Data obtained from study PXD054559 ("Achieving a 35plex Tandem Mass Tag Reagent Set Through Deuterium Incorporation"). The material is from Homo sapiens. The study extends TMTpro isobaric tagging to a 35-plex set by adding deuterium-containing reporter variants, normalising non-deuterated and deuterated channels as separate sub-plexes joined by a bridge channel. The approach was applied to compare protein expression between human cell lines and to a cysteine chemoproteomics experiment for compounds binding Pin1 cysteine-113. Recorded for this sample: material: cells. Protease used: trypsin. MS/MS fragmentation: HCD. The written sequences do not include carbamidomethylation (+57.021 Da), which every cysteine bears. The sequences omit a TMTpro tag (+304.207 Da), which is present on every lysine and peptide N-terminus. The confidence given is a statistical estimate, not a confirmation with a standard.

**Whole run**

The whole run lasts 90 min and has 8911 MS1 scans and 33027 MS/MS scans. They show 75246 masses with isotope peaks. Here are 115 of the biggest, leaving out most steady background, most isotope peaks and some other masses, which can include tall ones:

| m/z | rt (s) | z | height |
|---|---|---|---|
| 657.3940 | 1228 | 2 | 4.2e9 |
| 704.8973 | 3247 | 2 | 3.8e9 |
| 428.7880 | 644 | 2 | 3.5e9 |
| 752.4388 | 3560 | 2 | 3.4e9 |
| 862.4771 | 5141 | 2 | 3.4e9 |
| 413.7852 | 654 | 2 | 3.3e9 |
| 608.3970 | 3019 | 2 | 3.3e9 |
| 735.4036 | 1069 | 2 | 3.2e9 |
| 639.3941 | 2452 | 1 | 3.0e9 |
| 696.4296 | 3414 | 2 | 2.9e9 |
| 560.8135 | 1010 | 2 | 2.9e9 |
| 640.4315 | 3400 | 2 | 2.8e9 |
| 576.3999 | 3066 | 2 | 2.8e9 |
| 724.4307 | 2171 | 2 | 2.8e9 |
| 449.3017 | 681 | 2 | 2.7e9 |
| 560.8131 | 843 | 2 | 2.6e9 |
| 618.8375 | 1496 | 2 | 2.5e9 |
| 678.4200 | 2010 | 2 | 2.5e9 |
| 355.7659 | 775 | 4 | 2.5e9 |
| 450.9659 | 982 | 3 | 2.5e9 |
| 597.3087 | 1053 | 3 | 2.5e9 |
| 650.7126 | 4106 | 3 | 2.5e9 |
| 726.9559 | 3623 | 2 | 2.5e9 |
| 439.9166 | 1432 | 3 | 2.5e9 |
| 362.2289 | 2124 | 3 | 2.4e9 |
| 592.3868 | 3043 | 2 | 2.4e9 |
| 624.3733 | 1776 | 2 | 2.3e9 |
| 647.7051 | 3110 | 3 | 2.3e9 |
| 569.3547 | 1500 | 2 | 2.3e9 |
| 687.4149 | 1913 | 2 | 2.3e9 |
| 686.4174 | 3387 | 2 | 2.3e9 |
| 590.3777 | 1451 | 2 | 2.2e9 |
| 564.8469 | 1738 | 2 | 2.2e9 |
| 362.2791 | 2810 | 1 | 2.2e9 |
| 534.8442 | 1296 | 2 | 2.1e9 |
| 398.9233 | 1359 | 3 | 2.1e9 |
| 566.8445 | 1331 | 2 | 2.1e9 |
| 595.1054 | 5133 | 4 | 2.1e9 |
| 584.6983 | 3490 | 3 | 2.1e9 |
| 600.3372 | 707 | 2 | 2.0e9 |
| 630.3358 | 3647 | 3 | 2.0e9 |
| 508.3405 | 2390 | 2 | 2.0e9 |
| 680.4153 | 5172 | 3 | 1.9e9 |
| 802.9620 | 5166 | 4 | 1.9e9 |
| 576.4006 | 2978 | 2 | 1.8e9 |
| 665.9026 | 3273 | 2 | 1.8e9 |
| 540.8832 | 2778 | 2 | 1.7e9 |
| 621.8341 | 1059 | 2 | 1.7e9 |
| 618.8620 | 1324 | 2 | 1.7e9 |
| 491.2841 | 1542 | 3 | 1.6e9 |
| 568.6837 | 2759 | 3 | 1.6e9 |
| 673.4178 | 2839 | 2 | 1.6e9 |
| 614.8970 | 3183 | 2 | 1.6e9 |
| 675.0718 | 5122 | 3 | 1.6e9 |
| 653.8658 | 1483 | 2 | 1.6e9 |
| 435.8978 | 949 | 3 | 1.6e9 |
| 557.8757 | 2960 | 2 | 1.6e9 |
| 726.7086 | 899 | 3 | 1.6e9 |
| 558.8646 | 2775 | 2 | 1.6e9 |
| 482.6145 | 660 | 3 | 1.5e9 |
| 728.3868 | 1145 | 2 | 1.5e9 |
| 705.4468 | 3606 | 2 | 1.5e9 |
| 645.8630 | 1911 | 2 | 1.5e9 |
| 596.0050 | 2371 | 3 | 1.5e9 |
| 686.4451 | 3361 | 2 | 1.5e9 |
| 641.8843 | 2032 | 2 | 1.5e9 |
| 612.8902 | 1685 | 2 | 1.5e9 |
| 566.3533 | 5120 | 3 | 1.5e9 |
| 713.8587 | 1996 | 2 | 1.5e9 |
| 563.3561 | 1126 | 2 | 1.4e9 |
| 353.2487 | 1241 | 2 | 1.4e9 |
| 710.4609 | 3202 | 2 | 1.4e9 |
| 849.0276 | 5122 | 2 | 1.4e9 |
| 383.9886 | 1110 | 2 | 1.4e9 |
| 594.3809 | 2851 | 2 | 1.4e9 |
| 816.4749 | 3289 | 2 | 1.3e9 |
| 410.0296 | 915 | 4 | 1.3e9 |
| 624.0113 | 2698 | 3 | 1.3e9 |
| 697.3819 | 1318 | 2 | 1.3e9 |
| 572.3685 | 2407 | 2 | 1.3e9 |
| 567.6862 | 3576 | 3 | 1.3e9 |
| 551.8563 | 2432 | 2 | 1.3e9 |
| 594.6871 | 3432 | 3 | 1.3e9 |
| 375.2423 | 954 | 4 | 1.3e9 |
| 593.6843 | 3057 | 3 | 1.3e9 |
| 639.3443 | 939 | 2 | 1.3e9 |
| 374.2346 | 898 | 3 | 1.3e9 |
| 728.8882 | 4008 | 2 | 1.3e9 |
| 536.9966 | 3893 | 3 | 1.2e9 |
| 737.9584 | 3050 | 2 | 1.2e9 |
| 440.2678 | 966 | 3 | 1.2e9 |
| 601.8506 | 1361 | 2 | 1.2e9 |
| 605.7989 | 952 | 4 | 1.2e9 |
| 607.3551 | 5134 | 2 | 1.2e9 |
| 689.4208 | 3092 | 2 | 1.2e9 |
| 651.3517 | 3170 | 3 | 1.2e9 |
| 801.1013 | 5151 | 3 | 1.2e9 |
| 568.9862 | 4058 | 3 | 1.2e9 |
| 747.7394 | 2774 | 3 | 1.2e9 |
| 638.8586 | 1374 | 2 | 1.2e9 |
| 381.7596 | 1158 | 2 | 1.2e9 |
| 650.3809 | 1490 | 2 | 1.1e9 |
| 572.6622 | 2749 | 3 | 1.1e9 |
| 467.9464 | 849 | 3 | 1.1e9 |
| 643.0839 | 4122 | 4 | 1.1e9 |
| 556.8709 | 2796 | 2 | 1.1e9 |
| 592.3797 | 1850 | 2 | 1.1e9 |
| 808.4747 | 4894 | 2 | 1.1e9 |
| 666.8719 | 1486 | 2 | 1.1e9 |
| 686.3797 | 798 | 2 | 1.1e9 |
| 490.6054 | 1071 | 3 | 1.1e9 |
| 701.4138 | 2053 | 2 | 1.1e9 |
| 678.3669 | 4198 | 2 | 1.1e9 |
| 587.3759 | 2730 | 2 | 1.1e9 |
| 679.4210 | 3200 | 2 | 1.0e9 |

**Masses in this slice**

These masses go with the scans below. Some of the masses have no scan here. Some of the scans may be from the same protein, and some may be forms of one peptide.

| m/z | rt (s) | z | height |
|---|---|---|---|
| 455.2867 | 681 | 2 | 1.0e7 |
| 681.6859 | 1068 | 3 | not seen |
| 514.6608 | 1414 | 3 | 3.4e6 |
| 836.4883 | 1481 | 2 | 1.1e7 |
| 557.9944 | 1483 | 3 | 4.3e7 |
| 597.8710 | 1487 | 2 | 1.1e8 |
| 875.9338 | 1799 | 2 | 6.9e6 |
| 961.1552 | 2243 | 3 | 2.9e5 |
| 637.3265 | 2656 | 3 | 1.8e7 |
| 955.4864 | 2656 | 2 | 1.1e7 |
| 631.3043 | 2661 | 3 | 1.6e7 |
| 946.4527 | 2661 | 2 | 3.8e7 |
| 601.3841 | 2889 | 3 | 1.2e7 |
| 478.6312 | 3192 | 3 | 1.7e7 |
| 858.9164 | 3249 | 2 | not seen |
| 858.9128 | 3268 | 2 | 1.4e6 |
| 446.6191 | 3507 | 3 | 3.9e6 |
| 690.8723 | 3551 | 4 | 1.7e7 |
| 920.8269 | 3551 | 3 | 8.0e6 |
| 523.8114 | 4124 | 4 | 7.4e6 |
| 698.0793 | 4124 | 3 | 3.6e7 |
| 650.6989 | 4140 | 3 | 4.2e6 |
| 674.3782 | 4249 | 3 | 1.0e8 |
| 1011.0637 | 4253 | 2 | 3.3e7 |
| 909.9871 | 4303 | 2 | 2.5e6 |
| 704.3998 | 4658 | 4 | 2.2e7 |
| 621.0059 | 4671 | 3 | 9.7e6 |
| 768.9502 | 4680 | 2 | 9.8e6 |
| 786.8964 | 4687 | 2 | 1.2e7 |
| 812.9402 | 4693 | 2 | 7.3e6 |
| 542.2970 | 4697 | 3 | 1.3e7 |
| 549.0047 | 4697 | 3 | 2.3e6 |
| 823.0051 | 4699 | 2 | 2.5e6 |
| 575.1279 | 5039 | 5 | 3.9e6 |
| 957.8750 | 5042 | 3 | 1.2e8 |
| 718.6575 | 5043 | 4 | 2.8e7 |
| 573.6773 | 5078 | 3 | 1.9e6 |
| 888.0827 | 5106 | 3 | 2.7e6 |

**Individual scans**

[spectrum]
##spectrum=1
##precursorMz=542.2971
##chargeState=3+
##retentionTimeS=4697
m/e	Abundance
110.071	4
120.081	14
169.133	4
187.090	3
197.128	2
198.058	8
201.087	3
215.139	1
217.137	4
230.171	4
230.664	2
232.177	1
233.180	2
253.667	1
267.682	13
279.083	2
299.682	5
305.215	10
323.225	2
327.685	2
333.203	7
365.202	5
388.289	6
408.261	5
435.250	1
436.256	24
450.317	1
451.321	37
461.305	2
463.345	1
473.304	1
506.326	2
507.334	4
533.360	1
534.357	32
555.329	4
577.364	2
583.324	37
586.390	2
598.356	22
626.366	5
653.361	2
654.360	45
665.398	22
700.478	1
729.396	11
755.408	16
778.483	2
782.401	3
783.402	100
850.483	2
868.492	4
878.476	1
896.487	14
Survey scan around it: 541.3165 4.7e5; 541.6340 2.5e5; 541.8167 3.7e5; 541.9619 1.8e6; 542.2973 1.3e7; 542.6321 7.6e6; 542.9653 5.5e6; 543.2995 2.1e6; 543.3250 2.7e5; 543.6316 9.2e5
Annotated peaks: 451.321 is y1 +K, 598.356 is y2 +M(+15.99), 299.682 is y2 2+, 729.396 is y3 +M, 365.202 is y3 2+, 436.256 is b1 +M, 583.324 is b2 +F, 654.360 is b3 +A, 783.402 is b4 +E, 896.487 is b5 +I, 534.357 is y2-CH4SO, 267.682 is y2-CH4SO 2+, 665.398 is y3-CH4SO, 333.203 is y3-CH4SO 2+, 778.483 is y4-CH4SO, 878.476 is b5-H2O, 408.261 is a1, 555.329 is a2, 626.366 is a3, 755.408 is a4, 868.492 is a5, 201.087 is internal AE, 279.083 is internal MM(+15.99), 120.081 is imm F, 305.215 is intact tag
Sequence: MFAEIMM(+15.99)K - 0.99
From: U4/U6 small nuclear ribonucleoprotein Prp31 (PRPF31, Q8WWY3)

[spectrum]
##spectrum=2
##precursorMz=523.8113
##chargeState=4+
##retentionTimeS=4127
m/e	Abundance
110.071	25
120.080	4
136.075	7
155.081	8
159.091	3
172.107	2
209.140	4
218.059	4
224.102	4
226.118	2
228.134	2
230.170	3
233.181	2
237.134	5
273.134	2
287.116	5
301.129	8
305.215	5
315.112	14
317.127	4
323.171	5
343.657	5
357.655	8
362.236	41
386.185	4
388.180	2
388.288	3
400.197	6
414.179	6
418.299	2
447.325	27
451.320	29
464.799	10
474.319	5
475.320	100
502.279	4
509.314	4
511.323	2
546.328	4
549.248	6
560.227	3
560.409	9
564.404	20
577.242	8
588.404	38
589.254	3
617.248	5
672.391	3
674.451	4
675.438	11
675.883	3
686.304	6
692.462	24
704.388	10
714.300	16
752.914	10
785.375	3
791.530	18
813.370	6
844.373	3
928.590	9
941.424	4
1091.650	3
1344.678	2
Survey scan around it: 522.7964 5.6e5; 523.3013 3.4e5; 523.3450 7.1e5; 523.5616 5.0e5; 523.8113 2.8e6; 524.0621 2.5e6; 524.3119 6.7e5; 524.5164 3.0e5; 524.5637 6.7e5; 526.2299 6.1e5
Annotated peaks: 451.320 is y1 +K, 564.404 is y2 +L, 692.462 is y3 +Q, 791.530 is y4 +V, 928.590 is y5 +H, 464.799 is y5 2+, 1091.650 is y6 +Y, 546.328 is y6 2+, 675.883 is y8 2+ +CV, 704.388 is y9 2+ +G, 752.914 is y10 2+ +P, 502.279 is y10 3+, 362.236 is b1 +G, 475.320 is b2 +L, 588.404 is b3 +L, 674.451 is y3-H2O, 675.438 is y3-NH3, 447.325 is a2, 560.409 is a3, 155.081 is internal PG, 209.140 is internal HV-CO, 218.059 is internal GC, 228.134 is internal VQ, 237.134 is internal HV, 273.134 is internal YH-CO, 301.129 is internal YH, 315.112 is internal PGC, 317.127 is internal GCV, 400.197 is internal VYH, 414.179 is internal PGCV, 560.227 is internal CVYH, 577.242 is internal PGCVY, 714.300 is internal PGCVYH, 110.071 is imm H, 136.075 is imm Y, 305.215 is intact tag
Sequence: GLLPGCVYHVQLK - 0.99
From: BOS complex subunit NOMO1 (NOMO1, Q15155) (or a close relative)

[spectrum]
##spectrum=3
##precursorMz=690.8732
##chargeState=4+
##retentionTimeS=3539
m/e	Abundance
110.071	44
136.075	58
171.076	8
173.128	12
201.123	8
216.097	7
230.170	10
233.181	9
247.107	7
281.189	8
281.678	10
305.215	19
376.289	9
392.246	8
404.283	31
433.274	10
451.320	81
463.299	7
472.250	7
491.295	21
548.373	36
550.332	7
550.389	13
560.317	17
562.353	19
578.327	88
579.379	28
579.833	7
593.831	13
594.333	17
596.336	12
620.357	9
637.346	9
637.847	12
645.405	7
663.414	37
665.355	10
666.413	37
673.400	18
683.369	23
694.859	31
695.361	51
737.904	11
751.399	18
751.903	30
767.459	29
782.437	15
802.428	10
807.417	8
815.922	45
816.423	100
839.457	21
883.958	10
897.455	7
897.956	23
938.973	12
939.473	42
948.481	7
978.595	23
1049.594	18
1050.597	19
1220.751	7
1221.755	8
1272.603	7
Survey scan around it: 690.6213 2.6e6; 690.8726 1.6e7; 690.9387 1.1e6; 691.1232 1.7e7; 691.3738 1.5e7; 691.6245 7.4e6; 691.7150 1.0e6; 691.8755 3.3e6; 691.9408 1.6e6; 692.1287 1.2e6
Annotated peaks: 451.320 is y1 +K, 579.379 is y2 +Q, 666.413 is y3 +S, 767.459 is y4 +T, 433.274 is b2 +GA, 596.336 is b3 +Y, 683.369 is b4 +S, 782.437 is b5 +V, 839.457 is b6 +G, 1049.594 is b8 +PL, 593.831 is b9 2+ +H, 637.346 is b10 2+ +S, 694.859 is b11 2+ +D, 751.399 is b12 2+ +L, 815.922 is b13 2+ +E, 897.455 is b14 2+ +Y, 562.353 is y2-NH3, 281.678 is y2-NH3 2+, 578.327 is b3-H2O, 665.355 is b4-H2O, 938.973 is b15-H2O 2+, 173.128 is internal TV-CO, 201.123 is internal TV, 216.097 is internal SQ, 110.071 is imm H, 136.075 is imm Y, 305.215 is intact tag, 594.333 is b9 2+ 13C, 637.847 is b10 2+ 13C, 695.361 is b11 2+ 13C, 751.903 is b12 2+ 13C, 1050.597 is b8 13C
Sequence: GAYSVGPLHSDLEYTVTSQK - 0.99
From: BOS complex subunit NOMO1 (NOMO1, Q15155) (or a close relative)

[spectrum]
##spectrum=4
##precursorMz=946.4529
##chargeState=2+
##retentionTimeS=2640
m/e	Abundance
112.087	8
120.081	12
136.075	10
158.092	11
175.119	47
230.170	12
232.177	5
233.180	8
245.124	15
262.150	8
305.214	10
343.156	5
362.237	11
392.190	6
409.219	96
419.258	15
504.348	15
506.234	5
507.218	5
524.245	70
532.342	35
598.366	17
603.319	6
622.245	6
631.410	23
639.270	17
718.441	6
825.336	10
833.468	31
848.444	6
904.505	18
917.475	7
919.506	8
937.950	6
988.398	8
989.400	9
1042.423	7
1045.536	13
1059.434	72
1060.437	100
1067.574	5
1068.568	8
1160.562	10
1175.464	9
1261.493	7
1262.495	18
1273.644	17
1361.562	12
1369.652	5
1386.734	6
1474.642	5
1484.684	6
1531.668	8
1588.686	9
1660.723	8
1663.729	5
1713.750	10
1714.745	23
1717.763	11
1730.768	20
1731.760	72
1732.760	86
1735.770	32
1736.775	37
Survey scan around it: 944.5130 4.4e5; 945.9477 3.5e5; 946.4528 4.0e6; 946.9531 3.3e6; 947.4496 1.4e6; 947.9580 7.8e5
Annotated peaks: 175.119 is y1 +R, 262.150 is y2 +S, 409.219 is y3 +F, 524.245 is y4 +D, 639.270 is y5 +D, 825.336 is y7 +GE, 988.398 is y8 +Y, 1059.434 is y9 +A, 1261.493 is y11 +SD, 362.237 is b1 +G, 419.258 is b2 +G, 532.342 is b3 +L, 631.410 is b4 +V, 718.441 is b5 +S, 833.468 is b6 +D, 904.505 is b7 +A, 1067.574 is b8 +Y, 158.092 is y1-NH3, 245.124 is y2-NH3, 392.190 is y3-NH3, 506.234 is y4-H2O, 507.218 is y4-NH3, 622.245 is y5-NH3, 504.348 is a3, 112.087 is imm R-NH3, 120.081 is imm F, 136.075 is imm Y, 305.214 is intact tag, 989.400 is y8 13C
Sequence: GGLVSDAYGEDDFSR - 0.99
From: SAP30-binding protein (SAP30BP, Q9UHR5)

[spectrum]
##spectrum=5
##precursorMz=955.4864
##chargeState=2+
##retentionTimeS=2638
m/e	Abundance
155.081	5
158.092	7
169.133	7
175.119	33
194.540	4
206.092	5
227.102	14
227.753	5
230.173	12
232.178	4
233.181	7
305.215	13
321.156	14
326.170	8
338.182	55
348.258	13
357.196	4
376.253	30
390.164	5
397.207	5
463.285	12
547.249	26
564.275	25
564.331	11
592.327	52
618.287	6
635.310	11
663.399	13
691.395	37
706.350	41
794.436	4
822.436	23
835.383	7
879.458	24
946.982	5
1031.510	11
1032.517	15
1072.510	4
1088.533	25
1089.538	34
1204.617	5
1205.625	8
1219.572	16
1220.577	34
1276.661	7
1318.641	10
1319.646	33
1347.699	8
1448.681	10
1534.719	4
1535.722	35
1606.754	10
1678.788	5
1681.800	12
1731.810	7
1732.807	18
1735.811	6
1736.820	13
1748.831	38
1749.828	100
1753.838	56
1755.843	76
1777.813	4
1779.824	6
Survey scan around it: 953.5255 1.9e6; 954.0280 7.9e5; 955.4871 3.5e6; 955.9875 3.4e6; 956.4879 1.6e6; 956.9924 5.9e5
Annotated peaks: 175.119 is y1 +R, 338.182 is y2 +Y, 564.275 is y4 +PE, 635.310 is y5 +A, 706.350 is y6 +A, 835.383 is y7 +E, 1031.510 is y9 +PV, 1088.533 is y10 +G, 1219.572 is y11 +M, 1318.641 is y12 +V, 1534.719 is y14 +SE, 376.253 is b1 +A, 463.285 is b2 +S, 592.327 is b3 +E, 691.395 is b4 +V, 822.436 is b5 +M, 879.458 is b6 +G, 1204.617 is b9 +PVE, 158.092 is y1-NH3, 321.156 is y2-NH3, 547.249 is y4-NH3, 618.287 is y5-NH3, 348.258 is a1, 564.331 is a3, 663.399 is a4, 794.436 is a5, 946.982 is p-NH3 2+, 155.081 is internal GP, 227.102 is internal PE, 326.170 is internal PVE, 390.164 is internal PEY, 397.207 is internal PVEA, 305.215 is intact tag
Sequence: ASEVMGPVEAAPEYR - 0.99
From: U4/U6 small nuclear ribonucleoprotein Prp31 (PRPF31, Q8WWY3)

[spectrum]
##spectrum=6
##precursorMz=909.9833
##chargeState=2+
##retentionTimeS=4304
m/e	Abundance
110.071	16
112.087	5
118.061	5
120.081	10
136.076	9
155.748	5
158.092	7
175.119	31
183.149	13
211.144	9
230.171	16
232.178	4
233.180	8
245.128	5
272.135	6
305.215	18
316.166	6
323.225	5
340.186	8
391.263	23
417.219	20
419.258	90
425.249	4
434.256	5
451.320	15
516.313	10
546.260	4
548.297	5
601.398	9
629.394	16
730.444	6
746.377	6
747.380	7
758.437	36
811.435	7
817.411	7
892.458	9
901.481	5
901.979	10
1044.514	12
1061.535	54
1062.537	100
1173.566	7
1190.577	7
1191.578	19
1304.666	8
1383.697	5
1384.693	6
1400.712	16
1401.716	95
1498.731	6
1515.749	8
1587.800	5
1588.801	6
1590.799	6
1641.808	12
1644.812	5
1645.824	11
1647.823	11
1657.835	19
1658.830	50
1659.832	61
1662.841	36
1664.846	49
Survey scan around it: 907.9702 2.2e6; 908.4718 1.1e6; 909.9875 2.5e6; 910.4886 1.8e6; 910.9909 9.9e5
Annotated peaks: 175.119 is y1 +R, 417.219 is y3 +QN, 546.260 is y4 +E, 746.377 is y6 +SL, 817.411 is y7 +A, 1061.535 is y9 +PF, 1190.577 is y10 +E, 1400.712 is y12 +PL, 419.258 is b1 +N, 516.313 is b2 +P, 629.394 is b3 +L, 758.437 is b4 +E, 158.092 is y1-NH3, 272.135 is y2-NH3, 1044.514 is y9-NH3, 1383.697 is y12-NH3, 391.263 is a1, 601.398 is a3, 730.444 is a4, 901.481 is p-NH3 2+, 316.166 is internal PFA, 340.186 is internal PLE, 112.087 is imm R-NH3, 120.081 is imm F, 305.215 is intact tag, 901.979 is p-NH3 2+ 13C, 1384.693 is y12-NH3 13C
Sequence: NPLEPFASLEQNR - 0.99
From: Protein Jade-1 (JADE1, Q6IE81)

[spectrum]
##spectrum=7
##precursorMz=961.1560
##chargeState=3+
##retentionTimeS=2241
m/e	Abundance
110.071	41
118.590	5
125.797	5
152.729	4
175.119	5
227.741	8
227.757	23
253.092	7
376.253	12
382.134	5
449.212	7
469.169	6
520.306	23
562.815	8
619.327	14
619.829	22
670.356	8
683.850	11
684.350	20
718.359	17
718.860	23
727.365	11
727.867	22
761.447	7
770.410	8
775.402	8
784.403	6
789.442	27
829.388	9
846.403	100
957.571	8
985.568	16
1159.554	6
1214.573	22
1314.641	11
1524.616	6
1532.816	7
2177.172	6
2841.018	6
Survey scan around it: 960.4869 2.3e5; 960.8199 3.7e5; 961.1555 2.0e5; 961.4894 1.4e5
Annotated peaks: 175.119 is y1 +R, 846.403 is y8, 1214.573 is y12, 376.253 is b1 +A, 520.306 is b3 +GS, 789.442 is b6 +PTA, 985.568 is b8 +PV, 619.327 is b10 2+ +HD, 683.850 is b11 2+ +E, 727.365 is b12 2+ +S, 829.388 is y8-NH3, 718.359 is b12-H2O 2+, 761.447 is a6, 957.571 is a8, 253.092 is internal HD, 382.134 is internal HDE, 449.212 is internal PVHD, 469.169 is internal HDES, 110.071 is imm H, 619.829 is b10 2+ 13C, 684.350 is b11 2+ 13C, 718.860 is b12-H2O 2+ 13C, 727.867 is b12 2+ 13C
Sequence: AGSPTAPVHDESLVGPVDPSSGQQSR at M+2 - 0.90
From: Receptor-type tyrosine-protein phosphatase eta (PTPRJ, Q12913)

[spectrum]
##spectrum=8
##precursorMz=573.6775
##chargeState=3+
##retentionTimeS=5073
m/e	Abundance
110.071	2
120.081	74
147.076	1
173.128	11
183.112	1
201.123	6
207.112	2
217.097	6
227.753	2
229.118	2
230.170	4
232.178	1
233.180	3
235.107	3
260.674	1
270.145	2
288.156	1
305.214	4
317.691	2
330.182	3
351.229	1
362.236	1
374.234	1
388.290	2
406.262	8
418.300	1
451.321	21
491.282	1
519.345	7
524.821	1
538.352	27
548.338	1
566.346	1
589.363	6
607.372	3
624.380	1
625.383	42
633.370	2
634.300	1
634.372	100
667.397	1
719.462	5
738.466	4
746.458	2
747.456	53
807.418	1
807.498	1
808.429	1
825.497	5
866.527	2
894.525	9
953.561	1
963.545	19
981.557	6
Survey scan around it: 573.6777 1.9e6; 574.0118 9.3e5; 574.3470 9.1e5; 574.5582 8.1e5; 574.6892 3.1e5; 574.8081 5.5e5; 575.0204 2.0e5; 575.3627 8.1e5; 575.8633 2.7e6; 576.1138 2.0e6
Annotated peaks: 451.321 is y1 +K, 538.352 is y2 +S, 625.383 is y3 +S, 738.466 is y4 +L, 825.497 is y5 +S, 406.262 is b1 +T, 519.345 is b2 +I, 634.372 is b3 +D, 747.456 is b4 +I, 894.525 is b5 +F, 981.557 is b6 +S, 260.674 is y2-H2O 2+, 607.372 is y3-H2O, 963.545 is b6-H2O, 719.462 is a4, 866.527 is a5, 953.561 is a6, 173.128 is internal SL-CO, 183.112 is internal SL-H2O, 201.123 is internal SL, 207.112 is internal FS-CO, 217.097 is internal FS-H2O, 229.118 is internal ID, 235.107 is internal FS, 270.145 is internal SLS-H2O, 288.156 is internal SLS, 120.081 is imm F, 305.214 is intact tag
Sequence: TIDIFSLSSK - 0.99
From: Zinc finger MYM-type protein 1 (ZMYM1, Q5SVZ6)

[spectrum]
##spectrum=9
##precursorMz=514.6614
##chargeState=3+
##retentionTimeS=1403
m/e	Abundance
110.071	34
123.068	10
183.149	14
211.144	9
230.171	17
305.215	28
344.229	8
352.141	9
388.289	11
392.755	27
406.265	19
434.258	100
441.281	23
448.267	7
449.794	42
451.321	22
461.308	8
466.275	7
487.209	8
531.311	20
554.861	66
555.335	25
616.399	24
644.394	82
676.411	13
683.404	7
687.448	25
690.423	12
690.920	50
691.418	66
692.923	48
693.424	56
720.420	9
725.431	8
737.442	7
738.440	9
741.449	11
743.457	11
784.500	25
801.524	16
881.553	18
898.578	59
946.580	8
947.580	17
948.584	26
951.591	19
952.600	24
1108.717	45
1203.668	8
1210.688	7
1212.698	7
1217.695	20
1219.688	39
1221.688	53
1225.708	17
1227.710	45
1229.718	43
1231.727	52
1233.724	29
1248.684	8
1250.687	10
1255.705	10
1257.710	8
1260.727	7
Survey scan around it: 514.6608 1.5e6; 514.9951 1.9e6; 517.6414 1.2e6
Annotated peaks: 451.321 is y1 +K, 801.524 is y4 +PPR, 898.578 is y5 +P, 449.794 is y5 2+, 1108.717 is y7 +PL, 554.861 is y7 2+, 434.258 is b1 +E, 531.311 is b2 +P, 644.394 is b3 +L, 741.449 is b4 +P, 687.448 is y3-NH3, 344.229 is y3-NH3 2+, 784.500 is y4-NH3, 392.755 is y4-NH3 2+, 881.553 is y5-NH3, 441.281 is y5-NH3 2+, 406.265 is a1, 616.399 is a3, 183.149 is internal PL-CO, 211.144 is internal PL, 448.267 is internal PPPR, 305.215 is intact tag
Sequence: EPLPPPRK - 0.99
From: Pre-mRNA-splicing factor ISY1 homolog (ISY1, Q9ULR0)

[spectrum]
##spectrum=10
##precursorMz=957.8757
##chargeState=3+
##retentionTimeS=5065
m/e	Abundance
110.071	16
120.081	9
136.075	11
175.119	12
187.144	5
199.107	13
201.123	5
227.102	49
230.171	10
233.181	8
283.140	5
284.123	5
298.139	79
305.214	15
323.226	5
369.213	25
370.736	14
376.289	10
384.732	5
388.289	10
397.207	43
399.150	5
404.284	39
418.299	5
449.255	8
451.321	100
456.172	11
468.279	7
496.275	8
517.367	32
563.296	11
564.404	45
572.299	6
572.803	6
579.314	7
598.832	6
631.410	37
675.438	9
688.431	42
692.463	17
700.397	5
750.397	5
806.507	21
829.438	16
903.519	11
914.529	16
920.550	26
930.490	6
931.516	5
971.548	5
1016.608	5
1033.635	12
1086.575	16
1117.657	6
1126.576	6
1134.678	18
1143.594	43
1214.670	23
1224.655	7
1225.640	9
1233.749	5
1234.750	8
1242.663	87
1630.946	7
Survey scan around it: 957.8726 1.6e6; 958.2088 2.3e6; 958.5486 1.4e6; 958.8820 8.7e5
Annotated peaks: 451.321 is y1 +K, 564.404 is y2 +I, 692.463 is y3 +Q, 806.507 is y4 +N, 920.550 is y5 +N, 1033.635 is y6 +L, 1134.678 is y7 +T, 1233.749 is y8 +V, 404.284 is b1 +V, 517.367 is b2 +L, 631.410 is b3 +N, 688.431 is b4 +G, 914.529 is b6 +PE, 971.548 is b7 +G, 1086.575 is b8 +D, 1143.594 is b9 +G, 1242.663 is b10 +V, 675.438 is y3-NH3, 903.519 is y5-NH3, 1016.608 is y6-NH3, 1117.657 is y7-NH3, 1126.576 is b9-NH3, 1224.655 is b10-H2O, 1225.640 is b10-NH3, 376.289 is a1, 1214.670 is a10, 199.107 is internal PE-CO, 201.123 is internal VT, 227.102 is internal PE, 284.123 is internal GPE, 298.139 is internal PEA, 397.207 is internal VPEA, 399.150 is internal PEGD, 456.172 is internal PEGDG, 496.275 is internal PEAVV, 305.214 is intact tag, 1234.750 is y8 13C
Sequence: VLNGPEGDGVPEAVVTLNNQIK - 0.99
From: BOS complex subunit NOMO1 (NOMO1, Q15155) (or a close relative)

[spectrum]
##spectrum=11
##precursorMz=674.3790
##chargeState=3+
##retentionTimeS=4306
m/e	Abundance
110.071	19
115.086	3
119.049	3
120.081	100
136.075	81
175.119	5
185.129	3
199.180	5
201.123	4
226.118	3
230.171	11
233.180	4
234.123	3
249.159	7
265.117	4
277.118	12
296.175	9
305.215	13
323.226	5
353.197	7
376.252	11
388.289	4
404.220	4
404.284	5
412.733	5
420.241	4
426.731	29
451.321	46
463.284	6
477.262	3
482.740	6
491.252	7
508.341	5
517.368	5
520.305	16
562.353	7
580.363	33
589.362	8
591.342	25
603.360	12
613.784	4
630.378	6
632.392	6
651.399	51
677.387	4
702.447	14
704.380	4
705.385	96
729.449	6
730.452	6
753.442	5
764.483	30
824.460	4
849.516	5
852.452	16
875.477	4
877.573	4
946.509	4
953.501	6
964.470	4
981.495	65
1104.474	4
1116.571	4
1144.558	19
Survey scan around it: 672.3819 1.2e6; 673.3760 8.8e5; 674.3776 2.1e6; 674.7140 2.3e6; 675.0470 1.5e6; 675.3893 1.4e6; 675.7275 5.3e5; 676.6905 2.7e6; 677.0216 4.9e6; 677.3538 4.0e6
Annotated peaks: 451.321 is y1 +K, 580.363 is y2 +E, 651.399 is y3 +A, 764.483 is y4 +I, 877.573 is y5 +I, 376.252 is b1 +A, 463.284 is b2 +S, 520.305 is b3 +G, 591.342 is b4 +A, 705.385 is b5 +N, 852.452 is b6 +F, 981.495 is b7 +E, 1144.558 is b8 +Y, 562.353 is y2-H2O, 964.470 is b7-NH3, 677.387 is a5, 824.460 is a6, 953.501 is a7, 1116.571 is a8, 185.129 is internal IA, 277.118 is internal FE, 120.081 is imm F, 136.075 is imm Y, 305.215 is intact tag
Sequence: ASGANFEYIIAEK - 0.99
From: Enoyl-CoA hydratase, mitochondrial (ECHS1, P30084)

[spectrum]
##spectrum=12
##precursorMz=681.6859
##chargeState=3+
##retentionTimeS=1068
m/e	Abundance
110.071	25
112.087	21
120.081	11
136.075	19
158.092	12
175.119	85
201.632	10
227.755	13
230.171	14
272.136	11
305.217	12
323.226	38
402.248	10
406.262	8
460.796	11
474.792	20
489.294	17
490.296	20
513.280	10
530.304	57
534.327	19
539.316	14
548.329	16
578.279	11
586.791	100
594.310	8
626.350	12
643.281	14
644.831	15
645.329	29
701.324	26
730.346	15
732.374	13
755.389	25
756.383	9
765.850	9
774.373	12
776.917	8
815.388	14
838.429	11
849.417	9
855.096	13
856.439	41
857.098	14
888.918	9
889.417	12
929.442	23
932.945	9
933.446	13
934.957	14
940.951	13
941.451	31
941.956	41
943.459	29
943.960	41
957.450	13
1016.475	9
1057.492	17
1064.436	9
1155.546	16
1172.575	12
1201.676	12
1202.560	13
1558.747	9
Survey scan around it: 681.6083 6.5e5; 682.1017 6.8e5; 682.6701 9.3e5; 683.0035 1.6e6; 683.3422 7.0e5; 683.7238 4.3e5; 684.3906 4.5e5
Annotated peaks: 175.119 is y1 +R, 201.632 is y3 2+ +AR, 594.310 is y10 2+, 644.831 is y11 2+ +T, 539.316 is b2 +YA, 626.350 is b3 +S, 755.389 is b4 +E, 856.439 is b5 +T, 934.957 is b14 2+, 158.092 is y1-NH3, 513.280 is y4-H2O, 730.346 is y6-NH3, 929.442 is y8-NH3, 1057.492 is y9-NH3, 1558.747 is y14-NH3, 838.429 is b5-H2O, 112.087 is imm R-NH3, 136.075 is imm Y, 305.217 is intact tag
Sequence: YASETLQAQSEEARR - 0.90
From: Pre-mRNA-splicing factor ISY1 homolog (ISY1, Q9ULR0)

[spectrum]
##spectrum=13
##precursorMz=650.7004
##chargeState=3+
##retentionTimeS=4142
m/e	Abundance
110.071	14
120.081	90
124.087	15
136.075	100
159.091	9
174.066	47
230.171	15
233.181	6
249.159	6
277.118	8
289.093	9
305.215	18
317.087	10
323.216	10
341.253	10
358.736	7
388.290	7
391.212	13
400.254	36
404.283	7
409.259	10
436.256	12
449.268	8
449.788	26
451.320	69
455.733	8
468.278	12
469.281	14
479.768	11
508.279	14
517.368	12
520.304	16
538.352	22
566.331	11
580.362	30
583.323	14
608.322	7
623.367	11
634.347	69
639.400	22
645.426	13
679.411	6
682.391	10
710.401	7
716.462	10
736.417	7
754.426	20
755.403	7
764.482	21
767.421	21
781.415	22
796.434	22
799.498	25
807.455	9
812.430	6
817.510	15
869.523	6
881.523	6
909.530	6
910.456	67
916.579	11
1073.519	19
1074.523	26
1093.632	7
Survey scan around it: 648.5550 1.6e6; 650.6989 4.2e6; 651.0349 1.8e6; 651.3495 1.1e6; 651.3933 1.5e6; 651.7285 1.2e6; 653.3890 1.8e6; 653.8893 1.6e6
Relative to scan 11, this peptide measures about 71.04 Da lighter. Recurring here: that scan's y1, y2 and y4. Shifted by that mass: scan 11's b3 to 449.268 (b2 here), b4 to 520.304 (b3 here), b5 to 634.347 (b4 here), b6 to 781.415 (b5 here), b7 to 910.456 (b6 here).
Annotated peaks: 451.320 is y1 +K, 580.362 is y2 +E, 764.482 is y4 +IA, 449.268 is b2 +SG, 520.304 is b3 +A, 634.347 is b4 +N, 781.415 is b5 +F, 910.456 is b6 +E, 1073.519 is b7 +Y, 277.118 is internal FE, 120.081 is imm F, 136.075 is imm Y, 305.215 is intact tag
Sequence: SGANFEYIIAEK - 0.99
From: Enoyl-CoA hydratase, mitochondrial (ECHS1, P30084)

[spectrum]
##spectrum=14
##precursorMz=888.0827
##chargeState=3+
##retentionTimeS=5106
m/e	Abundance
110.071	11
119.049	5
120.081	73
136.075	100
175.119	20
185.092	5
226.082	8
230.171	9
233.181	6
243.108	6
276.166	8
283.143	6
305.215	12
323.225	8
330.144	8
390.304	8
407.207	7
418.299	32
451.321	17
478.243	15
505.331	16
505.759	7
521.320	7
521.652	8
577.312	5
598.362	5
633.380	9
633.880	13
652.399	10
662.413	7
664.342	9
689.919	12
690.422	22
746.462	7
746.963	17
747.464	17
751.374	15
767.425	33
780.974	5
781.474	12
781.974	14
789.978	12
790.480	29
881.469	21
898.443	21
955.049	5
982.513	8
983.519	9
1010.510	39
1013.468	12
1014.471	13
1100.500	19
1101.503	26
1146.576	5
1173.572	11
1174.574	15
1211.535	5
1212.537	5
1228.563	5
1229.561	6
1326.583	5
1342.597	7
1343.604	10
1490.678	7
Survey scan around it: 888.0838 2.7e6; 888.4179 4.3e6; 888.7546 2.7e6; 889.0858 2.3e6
Annotated peaks: 175.119 is y1 +R, 276.166 is y2 +T, 407.207 is y3 +M, 478.243 is y4 +A, 577.312 is y5 +V, 664.342 is y6 +S, 751.374 is y7 +S, 898.443 is y8 +F, 1013.468 is y9 +D, 1100.500 is y10 +S, 1228.563 is y11 +Q, 1342.597 is y12 +N, 418.299 is b1 +I, 505.331 is b2 +S, 652.399 is b3 +F, 767.425 is b4 +D, 881.469 is b5 +N, 1010.510 is b6 +E, 1173.572 is b7 +Y, 1211.535 is y11-NH3, 390.304 is a1, 982.513 is a6, 243.108 is internal NQ, 120.081 is imm F, 136.075 is imm Y, 305.215 is intact tag, 983.519 is a6 13C, 1014.471 is y9 13C, 1174.574 is b7 13C, 1212.537 is y11-NH3 13C, 1229.561 is y11 13C, 1343.604 is y12 13C
Sequence: ISFDNEYFNQSDFSSVAMTR - 0.99
From: Kinesin-like protein KIF1B (KIF1B, O60333)

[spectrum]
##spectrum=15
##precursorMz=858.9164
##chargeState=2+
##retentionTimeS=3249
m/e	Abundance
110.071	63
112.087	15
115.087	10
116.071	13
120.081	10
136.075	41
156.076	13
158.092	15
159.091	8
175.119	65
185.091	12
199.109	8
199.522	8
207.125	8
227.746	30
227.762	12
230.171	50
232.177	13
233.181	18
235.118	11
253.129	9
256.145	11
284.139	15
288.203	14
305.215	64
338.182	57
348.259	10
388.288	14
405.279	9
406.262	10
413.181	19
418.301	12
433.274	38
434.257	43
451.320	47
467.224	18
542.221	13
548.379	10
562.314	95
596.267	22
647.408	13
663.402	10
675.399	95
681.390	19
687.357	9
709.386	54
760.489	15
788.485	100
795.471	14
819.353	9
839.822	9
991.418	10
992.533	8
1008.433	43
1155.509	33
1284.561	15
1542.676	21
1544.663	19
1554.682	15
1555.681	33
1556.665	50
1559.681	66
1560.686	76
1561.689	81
Annotated peaks: 175.119 is y1 +R, 338.182 is y2 +Y, 467.224 is y3 +E, 596.267 is y4 +E, 1008.433 is y7 +PWE, 1155.509 is y8 +F, 1284.561 is y9 +E, 433.274 is b1 +Q, 562.314 is b2 +E, 709.386 is b3 +F, 158.092 is y1-NH3, 991.418 is y7-NH3, 405.279 is a1, 681.390 is a3, 413.181 is internal PWE, 542.221 is internal PWEE, 112.087 is imm R-NH3, 120.081 is imm F, 136.075 is imm Y, 159.091 is imm W, 305.215 is intact tag
Sequence: QEFPWEEEYR - 0.99
From: FIGNL1-interacting regulator of recombination and mitosis (FIRRM, Q9NSG2)

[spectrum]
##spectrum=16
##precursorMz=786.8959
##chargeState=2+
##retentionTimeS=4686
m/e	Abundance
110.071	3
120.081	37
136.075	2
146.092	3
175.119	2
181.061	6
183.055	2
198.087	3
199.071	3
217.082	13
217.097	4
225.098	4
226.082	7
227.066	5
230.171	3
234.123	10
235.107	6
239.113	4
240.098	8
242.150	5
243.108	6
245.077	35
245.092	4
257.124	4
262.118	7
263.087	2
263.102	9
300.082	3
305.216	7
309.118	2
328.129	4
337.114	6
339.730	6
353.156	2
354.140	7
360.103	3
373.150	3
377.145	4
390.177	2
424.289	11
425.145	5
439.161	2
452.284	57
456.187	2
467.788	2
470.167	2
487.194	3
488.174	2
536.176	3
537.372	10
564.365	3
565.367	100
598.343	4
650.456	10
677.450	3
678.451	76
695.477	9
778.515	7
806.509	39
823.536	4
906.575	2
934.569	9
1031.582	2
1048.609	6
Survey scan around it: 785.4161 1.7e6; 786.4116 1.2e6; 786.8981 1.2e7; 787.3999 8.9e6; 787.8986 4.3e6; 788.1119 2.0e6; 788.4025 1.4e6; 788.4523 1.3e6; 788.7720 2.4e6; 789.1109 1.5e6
Annotated peaks: 263.087 is y2 +ED, 452.284 is b1 +F, 565.367 is b2 +L, 678.451 is b3 +L, 806.509 is b4 +Q, 934.569 is b5 +Q, 1048.609 is b6 +N, 245.077 is y2-H2O, 360.103 is y3-H2O, 1031.582 is b6-NH3, 424.289 is a1, 537.372 is a2, 650.456 is a3, 778.515 is a4, 906.575 is a5, 234.123 is internal NF-CO, 235.107 is internal FD-CO, 242.150 is internal LQ, 243.108 is internal QN, 257.124 is internal QQ, 262.118 is internal NF, 263.102 is internal FD, 377.145 is internal NFD, 390.177 is internal QNF, 120.081 is imm F, 305.216 is intact tag
Sequence: FLLQQNFDED - 0.99
From: UV excision repair protein RAD23 homolog B (RAD23B, P54727)

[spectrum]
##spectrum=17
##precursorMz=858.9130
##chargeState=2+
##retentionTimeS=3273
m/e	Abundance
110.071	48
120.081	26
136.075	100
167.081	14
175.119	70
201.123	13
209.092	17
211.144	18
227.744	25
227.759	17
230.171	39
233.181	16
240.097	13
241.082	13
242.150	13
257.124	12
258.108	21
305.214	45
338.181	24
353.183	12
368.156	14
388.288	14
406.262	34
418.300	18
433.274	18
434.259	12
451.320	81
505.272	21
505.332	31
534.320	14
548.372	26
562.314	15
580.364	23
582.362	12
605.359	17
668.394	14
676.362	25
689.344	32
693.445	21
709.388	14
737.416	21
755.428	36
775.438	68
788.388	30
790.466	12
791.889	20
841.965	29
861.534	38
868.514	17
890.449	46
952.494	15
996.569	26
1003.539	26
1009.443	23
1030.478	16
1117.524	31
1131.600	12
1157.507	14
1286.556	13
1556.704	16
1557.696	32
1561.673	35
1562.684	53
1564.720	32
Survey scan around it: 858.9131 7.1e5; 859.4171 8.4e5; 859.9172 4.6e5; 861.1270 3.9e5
Same precursor as scan 15 and at about the same time. The peaks in common include that scan's b1, b2, b3, y1 and y2.
Annotated peaks: 175.119 is y1 +R, 338.181 is y2 +Y, 433.274 is b1 +Q, 562.314 is b2 +E, 709.388 is b3 +F, 534.320 is a2, 120.081 is imm F, 136.075 is imm Y, 305.214 is intact tag
Sequence: QEFPWEEEYR - 0.95
From: FIGNL1-interacting regulator of recombination and mitosis (FIRRM, Q9NSG2)

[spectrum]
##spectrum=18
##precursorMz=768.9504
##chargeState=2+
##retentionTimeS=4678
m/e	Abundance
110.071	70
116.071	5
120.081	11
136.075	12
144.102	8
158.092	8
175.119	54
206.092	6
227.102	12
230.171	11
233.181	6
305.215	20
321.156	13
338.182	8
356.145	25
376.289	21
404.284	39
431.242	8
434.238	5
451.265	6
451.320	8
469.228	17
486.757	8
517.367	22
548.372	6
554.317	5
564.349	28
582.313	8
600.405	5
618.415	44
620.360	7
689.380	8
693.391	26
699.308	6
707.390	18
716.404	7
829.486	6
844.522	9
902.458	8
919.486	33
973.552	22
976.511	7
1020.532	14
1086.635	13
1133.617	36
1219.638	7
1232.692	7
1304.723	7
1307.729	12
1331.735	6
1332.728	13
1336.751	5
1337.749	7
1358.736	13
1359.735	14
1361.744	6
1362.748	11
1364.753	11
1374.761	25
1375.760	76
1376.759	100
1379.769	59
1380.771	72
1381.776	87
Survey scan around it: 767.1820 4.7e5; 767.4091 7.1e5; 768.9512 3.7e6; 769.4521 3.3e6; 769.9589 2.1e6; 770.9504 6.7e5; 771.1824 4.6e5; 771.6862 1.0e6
Annotated peaks: 175.119 is y1 +R, 338.182 is y2 +Y, 451.265 is y3 +L, 564.349 is y4 +L, 693.391 is y5 +E, 919.486 is y7 +PE, 1020.532 is y8 +T, 1133.617 is y9 +L, 404.284 is b1 +V, 517.367 is b2 +L, 618.415 is b3 +T, 973.552 is b6 +PEE, 1086.635 is b7 +L, 158.092 is y1-NH3, 321.156 is y2-NH3, 434.238 is y3-NH3, 902.458 is y7-NH3, 600.405 is b3-H2O, 376.289 is a1, 356.145 is internal PEE, 469.228 is internal PEEL, 582.313 is internal PEELL, 136.075 is imm Y, 305.215 is intact tag
Sequence: VLTPEELLYR - 0.99
From: Small G protein signaling modulator 3 (SGSM3, Q96HU1)

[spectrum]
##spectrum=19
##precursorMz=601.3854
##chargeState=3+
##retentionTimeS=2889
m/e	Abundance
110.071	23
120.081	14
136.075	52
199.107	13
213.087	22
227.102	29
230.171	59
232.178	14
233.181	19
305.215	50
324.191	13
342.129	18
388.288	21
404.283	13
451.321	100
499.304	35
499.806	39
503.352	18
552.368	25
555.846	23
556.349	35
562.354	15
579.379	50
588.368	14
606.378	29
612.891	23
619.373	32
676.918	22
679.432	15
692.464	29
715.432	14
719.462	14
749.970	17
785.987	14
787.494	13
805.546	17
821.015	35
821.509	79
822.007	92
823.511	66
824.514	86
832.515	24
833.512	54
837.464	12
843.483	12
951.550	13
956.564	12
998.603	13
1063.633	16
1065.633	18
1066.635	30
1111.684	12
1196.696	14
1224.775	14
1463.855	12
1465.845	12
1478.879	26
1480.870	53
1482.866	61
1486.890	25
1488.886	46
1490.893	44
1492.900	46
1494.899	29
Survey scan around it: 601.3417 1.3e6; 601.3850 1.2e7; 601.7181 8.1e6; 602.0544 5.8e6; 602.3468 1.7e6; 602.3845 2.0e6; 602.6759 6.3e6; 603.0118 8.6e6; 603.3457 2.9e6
Annotated peaks: 451.321 is y1 +K, 579.379 is y2 +Q, 692.464 is y3 +L, 805.546 is y4 +L, 1065.633 is y6 +ME, 499.304 is b3 2+ +KME, 555.846 is b4 2+ +L, 562.354 is y2-NH3, 305.215 is intact tag, 499.806 is b3 2+ 13C
Sequence: KMELLQK - 0.99
From: Pre-mRNA-splicing factor ISY1 homolog (ISY1, Q9ULR0)

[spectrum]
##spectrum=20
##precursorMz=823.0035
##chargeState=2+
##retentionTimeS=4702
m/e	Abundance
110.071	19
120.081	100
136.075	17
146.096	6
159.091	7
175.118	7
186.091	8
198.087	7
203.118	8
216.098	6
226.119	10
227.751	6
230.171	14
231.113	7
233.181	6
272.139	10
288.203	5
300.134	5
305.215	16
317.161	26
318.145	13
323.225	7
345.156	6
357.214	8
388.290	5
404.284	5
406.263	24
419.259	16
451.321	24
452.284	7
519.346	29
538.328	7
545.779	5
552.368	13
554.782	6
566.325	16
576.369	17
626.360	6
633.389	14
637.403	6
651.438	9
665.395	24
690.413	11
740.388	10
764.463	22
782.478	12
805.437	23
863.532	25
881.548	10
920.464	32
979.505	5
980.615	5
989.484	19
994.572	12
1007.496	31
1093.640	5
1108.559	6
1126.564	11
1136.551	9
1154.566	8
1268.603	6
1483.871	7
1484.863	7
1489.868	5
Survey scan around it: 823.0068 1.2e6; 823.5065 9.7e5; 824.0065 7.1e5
Annotated peaks: 451.321 is y1 +K, 552.368 is y2 +T, 651.438 is y3 +V, 782.478 is y4 +M, 881.548 is y5 +V, 980.615 is y6 +V, 419.259 is b1 +N, 566.325 is b2 +F, 665.395 is b3 +V, 764.463 is b4 +V, 863.532 is b5 +V, 994.572 is b6 +M, 1093.640 is b7 +V, 538.328 is a2, 637.403 is a3, 120.081 is imm F, 305.215 is intact tag
Sequence: NFVVVMVTK - 0.99
From: UV excision repair protein RAD23 homolog B (RAD23B, P54727) (or a close relative)

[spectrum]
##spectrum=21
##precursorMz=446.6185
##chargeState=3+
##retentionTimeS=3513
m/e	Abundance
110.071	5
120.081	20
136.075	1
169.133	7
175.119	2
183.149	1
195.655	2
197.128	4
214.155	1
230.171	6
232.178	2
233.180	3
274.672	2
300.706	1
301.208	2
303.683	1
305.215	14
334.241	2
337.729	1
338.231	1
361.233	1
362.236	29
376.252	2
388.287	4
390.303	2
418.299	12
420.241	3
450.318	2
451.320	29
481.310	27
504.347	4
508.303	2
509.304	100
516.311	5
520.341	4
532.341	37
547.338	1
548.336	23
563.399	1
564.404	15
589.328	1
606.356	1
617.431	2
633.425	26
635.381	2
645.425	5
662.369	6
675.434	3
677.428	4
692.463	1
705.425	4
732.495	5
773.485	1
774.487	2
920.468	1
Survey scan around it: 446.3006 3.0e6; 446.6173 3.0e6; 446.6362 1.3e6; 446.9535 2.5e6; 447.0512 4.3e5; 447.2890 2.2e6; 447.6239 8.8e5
Annotated peaks: 451.320 is y1 +K, 520.341 is y2 +S(-18.01), 633.425 is y3 +L, 732.495 is y4 +V, 362.236 is b1 +G, 509.304 is b2 +F, 606.356 is b3 +P, 705.425 is b4 +V, 334.241 is a1, 481.310 is a2, 677.428 is a4, 169.133 is internal PV-CO, 197.128 is internal PV, 120.081 is imm F, 305.215 is intact tag
Sequence: GFPVLS(-18.01)K - 0.90
From: Protein arginine N-methyltransferase 5 (PRMT5, O14744)

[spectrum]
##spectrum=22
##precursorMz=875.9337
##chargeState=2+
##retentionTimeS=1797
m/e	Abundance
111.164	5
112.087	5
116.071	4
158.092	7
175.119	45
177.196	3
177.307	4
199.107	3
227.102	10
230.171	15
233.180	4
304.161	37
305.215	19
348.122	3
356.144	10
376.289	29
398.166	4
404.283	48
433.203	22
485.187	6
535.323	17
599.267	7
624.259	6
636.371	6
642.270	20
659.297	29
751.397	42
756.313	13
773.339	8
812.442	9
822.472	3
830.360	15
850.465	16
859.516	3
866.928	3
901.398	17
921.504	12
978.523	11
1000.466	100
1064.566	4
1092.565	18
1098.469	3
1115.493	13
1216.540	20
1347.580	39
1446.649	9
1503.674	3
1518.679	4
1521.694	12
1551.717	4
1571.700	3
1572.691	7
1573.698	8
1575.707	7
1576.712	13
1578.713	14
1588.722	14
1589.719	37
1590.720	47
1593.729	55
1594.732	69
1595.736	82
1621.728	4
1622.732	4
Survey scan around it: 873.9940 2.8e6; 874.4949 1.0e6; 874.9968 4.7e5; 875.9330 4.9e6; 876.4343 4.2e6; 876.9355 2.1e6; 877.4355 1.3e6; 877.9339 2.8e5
Annotated peaks: 175.119 is y1 +R, 304.161 is y2 +E, 433.203 is y3 +E, 659.297 is y5 +PE, 773.339 is y6 +N, 830.360 is y7 +G, 901.398 is y8 +A, 1000.466 is y9 +V, 1115.493 is y10 +D, 1216.540 is y11 +T, 1347.580 is y12 +M, 404.283 is b1 +V, 535.323 is b2 +M, 636.371 is b3 +T, 751.397 is b4 +D, 850.465 is b5 +V, 921.504 is b6 +A, 978.523 is b7 +G, 1092.565 is b8 +N, 158.092 is y1-NH3, 642.270 is y5-NH3, 756.313 is y6-NH3, 1098.469 is y10-NH3, 376.289 is a1, 822.472 is a5, 1064.566 is a8, 866.928 is p-H2O 2+, 199.107 is internal PE-CO, 227.102 is internal PE, 348.122 is internal MTD, 356.144 is internal PEE, 398.166 is internal GNPE, 485.187 is internal PEEE, 112.087 is imm R-NH3, 305.215 is intact tag
Sequence: VMTDVAGNPEEER - 0.99
From: SWI/SNF-related matrix-associated actin-dependent regulator of chromatin subfamily D member 3 (SMARCD3, Q6STE5)

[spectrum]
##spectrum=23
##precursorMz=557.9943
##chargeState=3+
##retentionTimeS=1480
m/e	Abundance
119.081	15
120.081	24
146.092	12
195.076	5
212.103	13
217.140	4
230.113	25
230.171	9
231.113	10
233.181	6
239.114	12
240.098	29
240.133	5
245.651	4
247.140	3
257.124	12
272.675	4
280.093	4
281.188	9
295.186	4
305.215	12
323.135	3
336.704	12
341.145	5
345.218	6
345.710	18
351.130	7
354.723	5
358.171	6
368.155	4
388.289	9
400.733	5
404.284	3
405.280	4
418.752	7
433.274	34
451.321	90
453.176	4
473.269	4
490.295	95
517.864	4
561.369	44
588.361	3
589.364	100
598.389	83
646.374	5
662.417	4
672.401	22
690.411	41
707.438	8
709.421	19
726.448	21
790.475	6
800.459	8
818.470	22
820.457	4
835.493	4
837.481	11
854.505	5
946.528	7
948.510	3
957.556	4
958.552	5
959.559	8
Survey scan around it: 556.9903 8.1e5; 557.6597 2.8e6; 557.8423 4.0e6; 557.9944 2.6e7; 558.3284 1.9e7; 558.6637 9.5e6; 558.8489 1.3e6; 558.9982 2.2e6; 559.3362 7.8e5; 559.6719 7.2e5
Annotated peaks: 451.321 is y1 +K, 598.389 is y2 +F, 726.448 is y3 +Q, 854.505 is y4 +Q, 433.274 is b1 +Q, 490.295 is b2 +G, 589.364 is b3 +V, 690.411 is b4 +T, 818.470 is b5 +Q, 946.528 is b6 +Q, 709.421 is y3-NH3, 837.481 is y4-NH3, 473.269 is b2-NH3, 672.401 is b4-H2O, 800.459 is b5-H2O, 405.280 is a1, 561.369 is a3, 662.417 is a4, 790.475 is a5, 212.103 is internal TQ-H2O, 230.113 is internal TQ, 257.124 is internal QQ, 358.171 is internal TQQ, 120.081 is imm F, 305.215 is intact tag
Sequence: QGVTQQQFK - 0.99
From: Proteasome activator complex subunit 4 (PSME4, Q14997)

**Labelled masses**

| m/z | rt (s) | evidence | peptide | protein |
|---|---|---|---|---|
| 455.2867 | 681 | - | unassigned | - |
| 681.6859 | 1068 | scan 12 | YASETLQAQSEEARR | ISY1 |
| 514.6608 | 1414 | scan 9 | EPLPPPRK | ISY1 |
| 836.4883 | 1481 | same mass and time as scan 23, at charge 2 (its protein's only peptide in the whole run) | QGVTQQQFK | PSME4 (rests on one peptide) |
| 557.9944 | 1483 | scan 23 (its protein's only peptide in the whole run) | QGVTQQQFK | PSME4 (rests on one peptide) |
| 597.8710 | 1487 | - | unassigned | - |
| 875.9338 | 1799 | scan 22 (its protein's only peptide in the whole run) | VMTDVAGNPEEER | SMARCD3 (rests on one peptide) |
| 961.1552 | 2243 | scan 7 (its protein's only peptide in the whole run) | AGSPTAPVHDESLVGPVDPSSGQQSR at M+2 | PTPRJ (rests on one peptide) |
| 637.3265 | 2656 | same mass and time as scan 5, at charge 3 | ASEVMGPVEAAPEYR | PRPF31 |
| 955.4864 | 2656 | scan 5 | ASEVMGPVEAAPEYR | PRPF31 |
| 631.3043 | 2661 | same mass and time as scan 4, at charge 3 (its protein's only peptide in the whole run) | GGLVSDAYGEDDFSR | SAP30BP (rests on one peptide) |
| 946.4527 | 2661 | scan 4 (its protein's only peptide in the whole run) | GGLVSDAYGEDDFSR | SAP30BP (rests on one peptide) |
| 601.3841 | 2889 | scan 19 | KMELLQK | ISY1 |
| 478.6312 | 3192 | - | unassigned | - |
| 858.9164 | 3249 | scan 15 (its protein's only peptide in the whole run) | QEFPWEEEYR | FIRRM (rests on one peptide) |
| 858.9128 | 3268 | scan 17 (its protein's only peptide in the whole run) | QEFPWEEEYR | FIRRM (rests on one peptide) |
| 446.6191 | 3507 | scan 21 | GFPVLS(-18.01)K | PRMT5 |
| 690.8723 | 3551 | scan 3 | GAYSVGPLHSDLEYTVTSQK | NOMO1 (or a close relative) |
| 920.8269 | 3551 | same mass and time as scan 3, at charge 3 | GAYSVGPLHSDLEYTVTSQK | NOMO1 (or a close relative) |
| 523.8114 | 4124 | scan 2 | GLLPGCVYHVQLK | NOMO1 (or a close relative) |
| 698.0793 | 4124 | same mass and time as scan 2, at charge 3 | GLLPGCVYHVQLK | NOMO1 (or a close relative) |
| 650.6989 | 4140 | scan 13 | SGANFEYIIAEK | ECHS1 |
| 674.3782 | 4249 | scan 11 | ASGANFEYIIAEK | ECHS1 |
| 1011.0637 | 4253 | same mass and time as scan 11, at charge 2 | ASGANFEYIIAEK | ECHS1 |
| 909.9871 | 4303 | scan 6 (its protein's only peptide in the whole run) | NPLEPFASLEQNR | JADE1 (rests on one peptide) |
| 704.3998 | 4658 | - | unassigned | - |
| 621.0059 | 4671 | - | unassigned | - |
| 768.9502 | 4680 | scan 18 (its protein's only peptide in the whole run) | VLTPEELLYR | SGSM3 (rests on one peptide) |
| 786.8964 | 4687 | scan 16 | FLLQQNFDED | RAD23B |
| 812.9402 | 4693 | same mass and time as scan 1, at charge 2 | MFAEIMM(+15.99)K | PRPF31 |
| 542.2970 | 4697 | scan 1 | MFAEIMM(+15.99)K | PRPF31 |
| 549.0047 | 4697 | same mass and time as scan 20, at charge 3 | NFVVVMVTK | RAD23B (or a close relative) |
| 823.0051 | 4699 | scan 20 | NFVVVMVTK | RAD23B (or a close relative) |
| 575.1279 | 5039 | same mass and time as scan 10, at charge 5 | VLNGPEGDGVPEAVVTLNNQIK | NOMO1 (or a close relative) |
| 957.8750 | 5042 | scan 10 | VLNGPEGDGVPEAVVTLNNQIK | NOMO1 (or a close relative) |
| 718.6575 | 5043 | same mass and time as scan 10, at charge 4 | VLNGPEGDGVPEAVVTLNNQIK | NOMO1 (or a close relative) |
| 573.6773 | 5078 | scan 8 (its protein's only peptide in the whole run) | TIDIFSLSSK | ZMYM1 (rests on one peptide) |
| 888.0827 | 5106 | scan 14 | ISFDNEYFNQSDFSSVAMTR | KIF1B |

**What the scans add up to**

- Scans 1 and 5: 2 peptides of U4/U6 small nuclear ribonucleoprotein Prp31 (PRPF31, Q8WWY3). These scans cover residues 59-66 and 77-91 of its 499 residues.
- Scans 2, 3 and 10: 3 peptides of BOS complex subunit NOMO1 (NOMO1, Q15155). These scans cover residues 335-356, 836-855 and 1007-1019 of its 1222 residues. Each could also come from a close relative.
- Scans 9, 12 and 19: 3 peptides of Pre-mRNA-splicing factor ISY1 homolog (ISY1, Q9ULR0). These scans cover residues 139-146 and 260-281 of its 285 residues.
- Scans 11 and 13: 2 peptides of Enoyl-CoA hydratase, mitochondrial (ECHS1, P30084). These scans cover residues 28-40 of its 290 residues.
- Scans 16 and 20: 2 peptides of UV excision repair protein RAD23 homolog B (RAD23B, P54727). These scans cover residues 68-76 and 400-409 of its 409 residues. 1 of the peptides could also come from a close relative.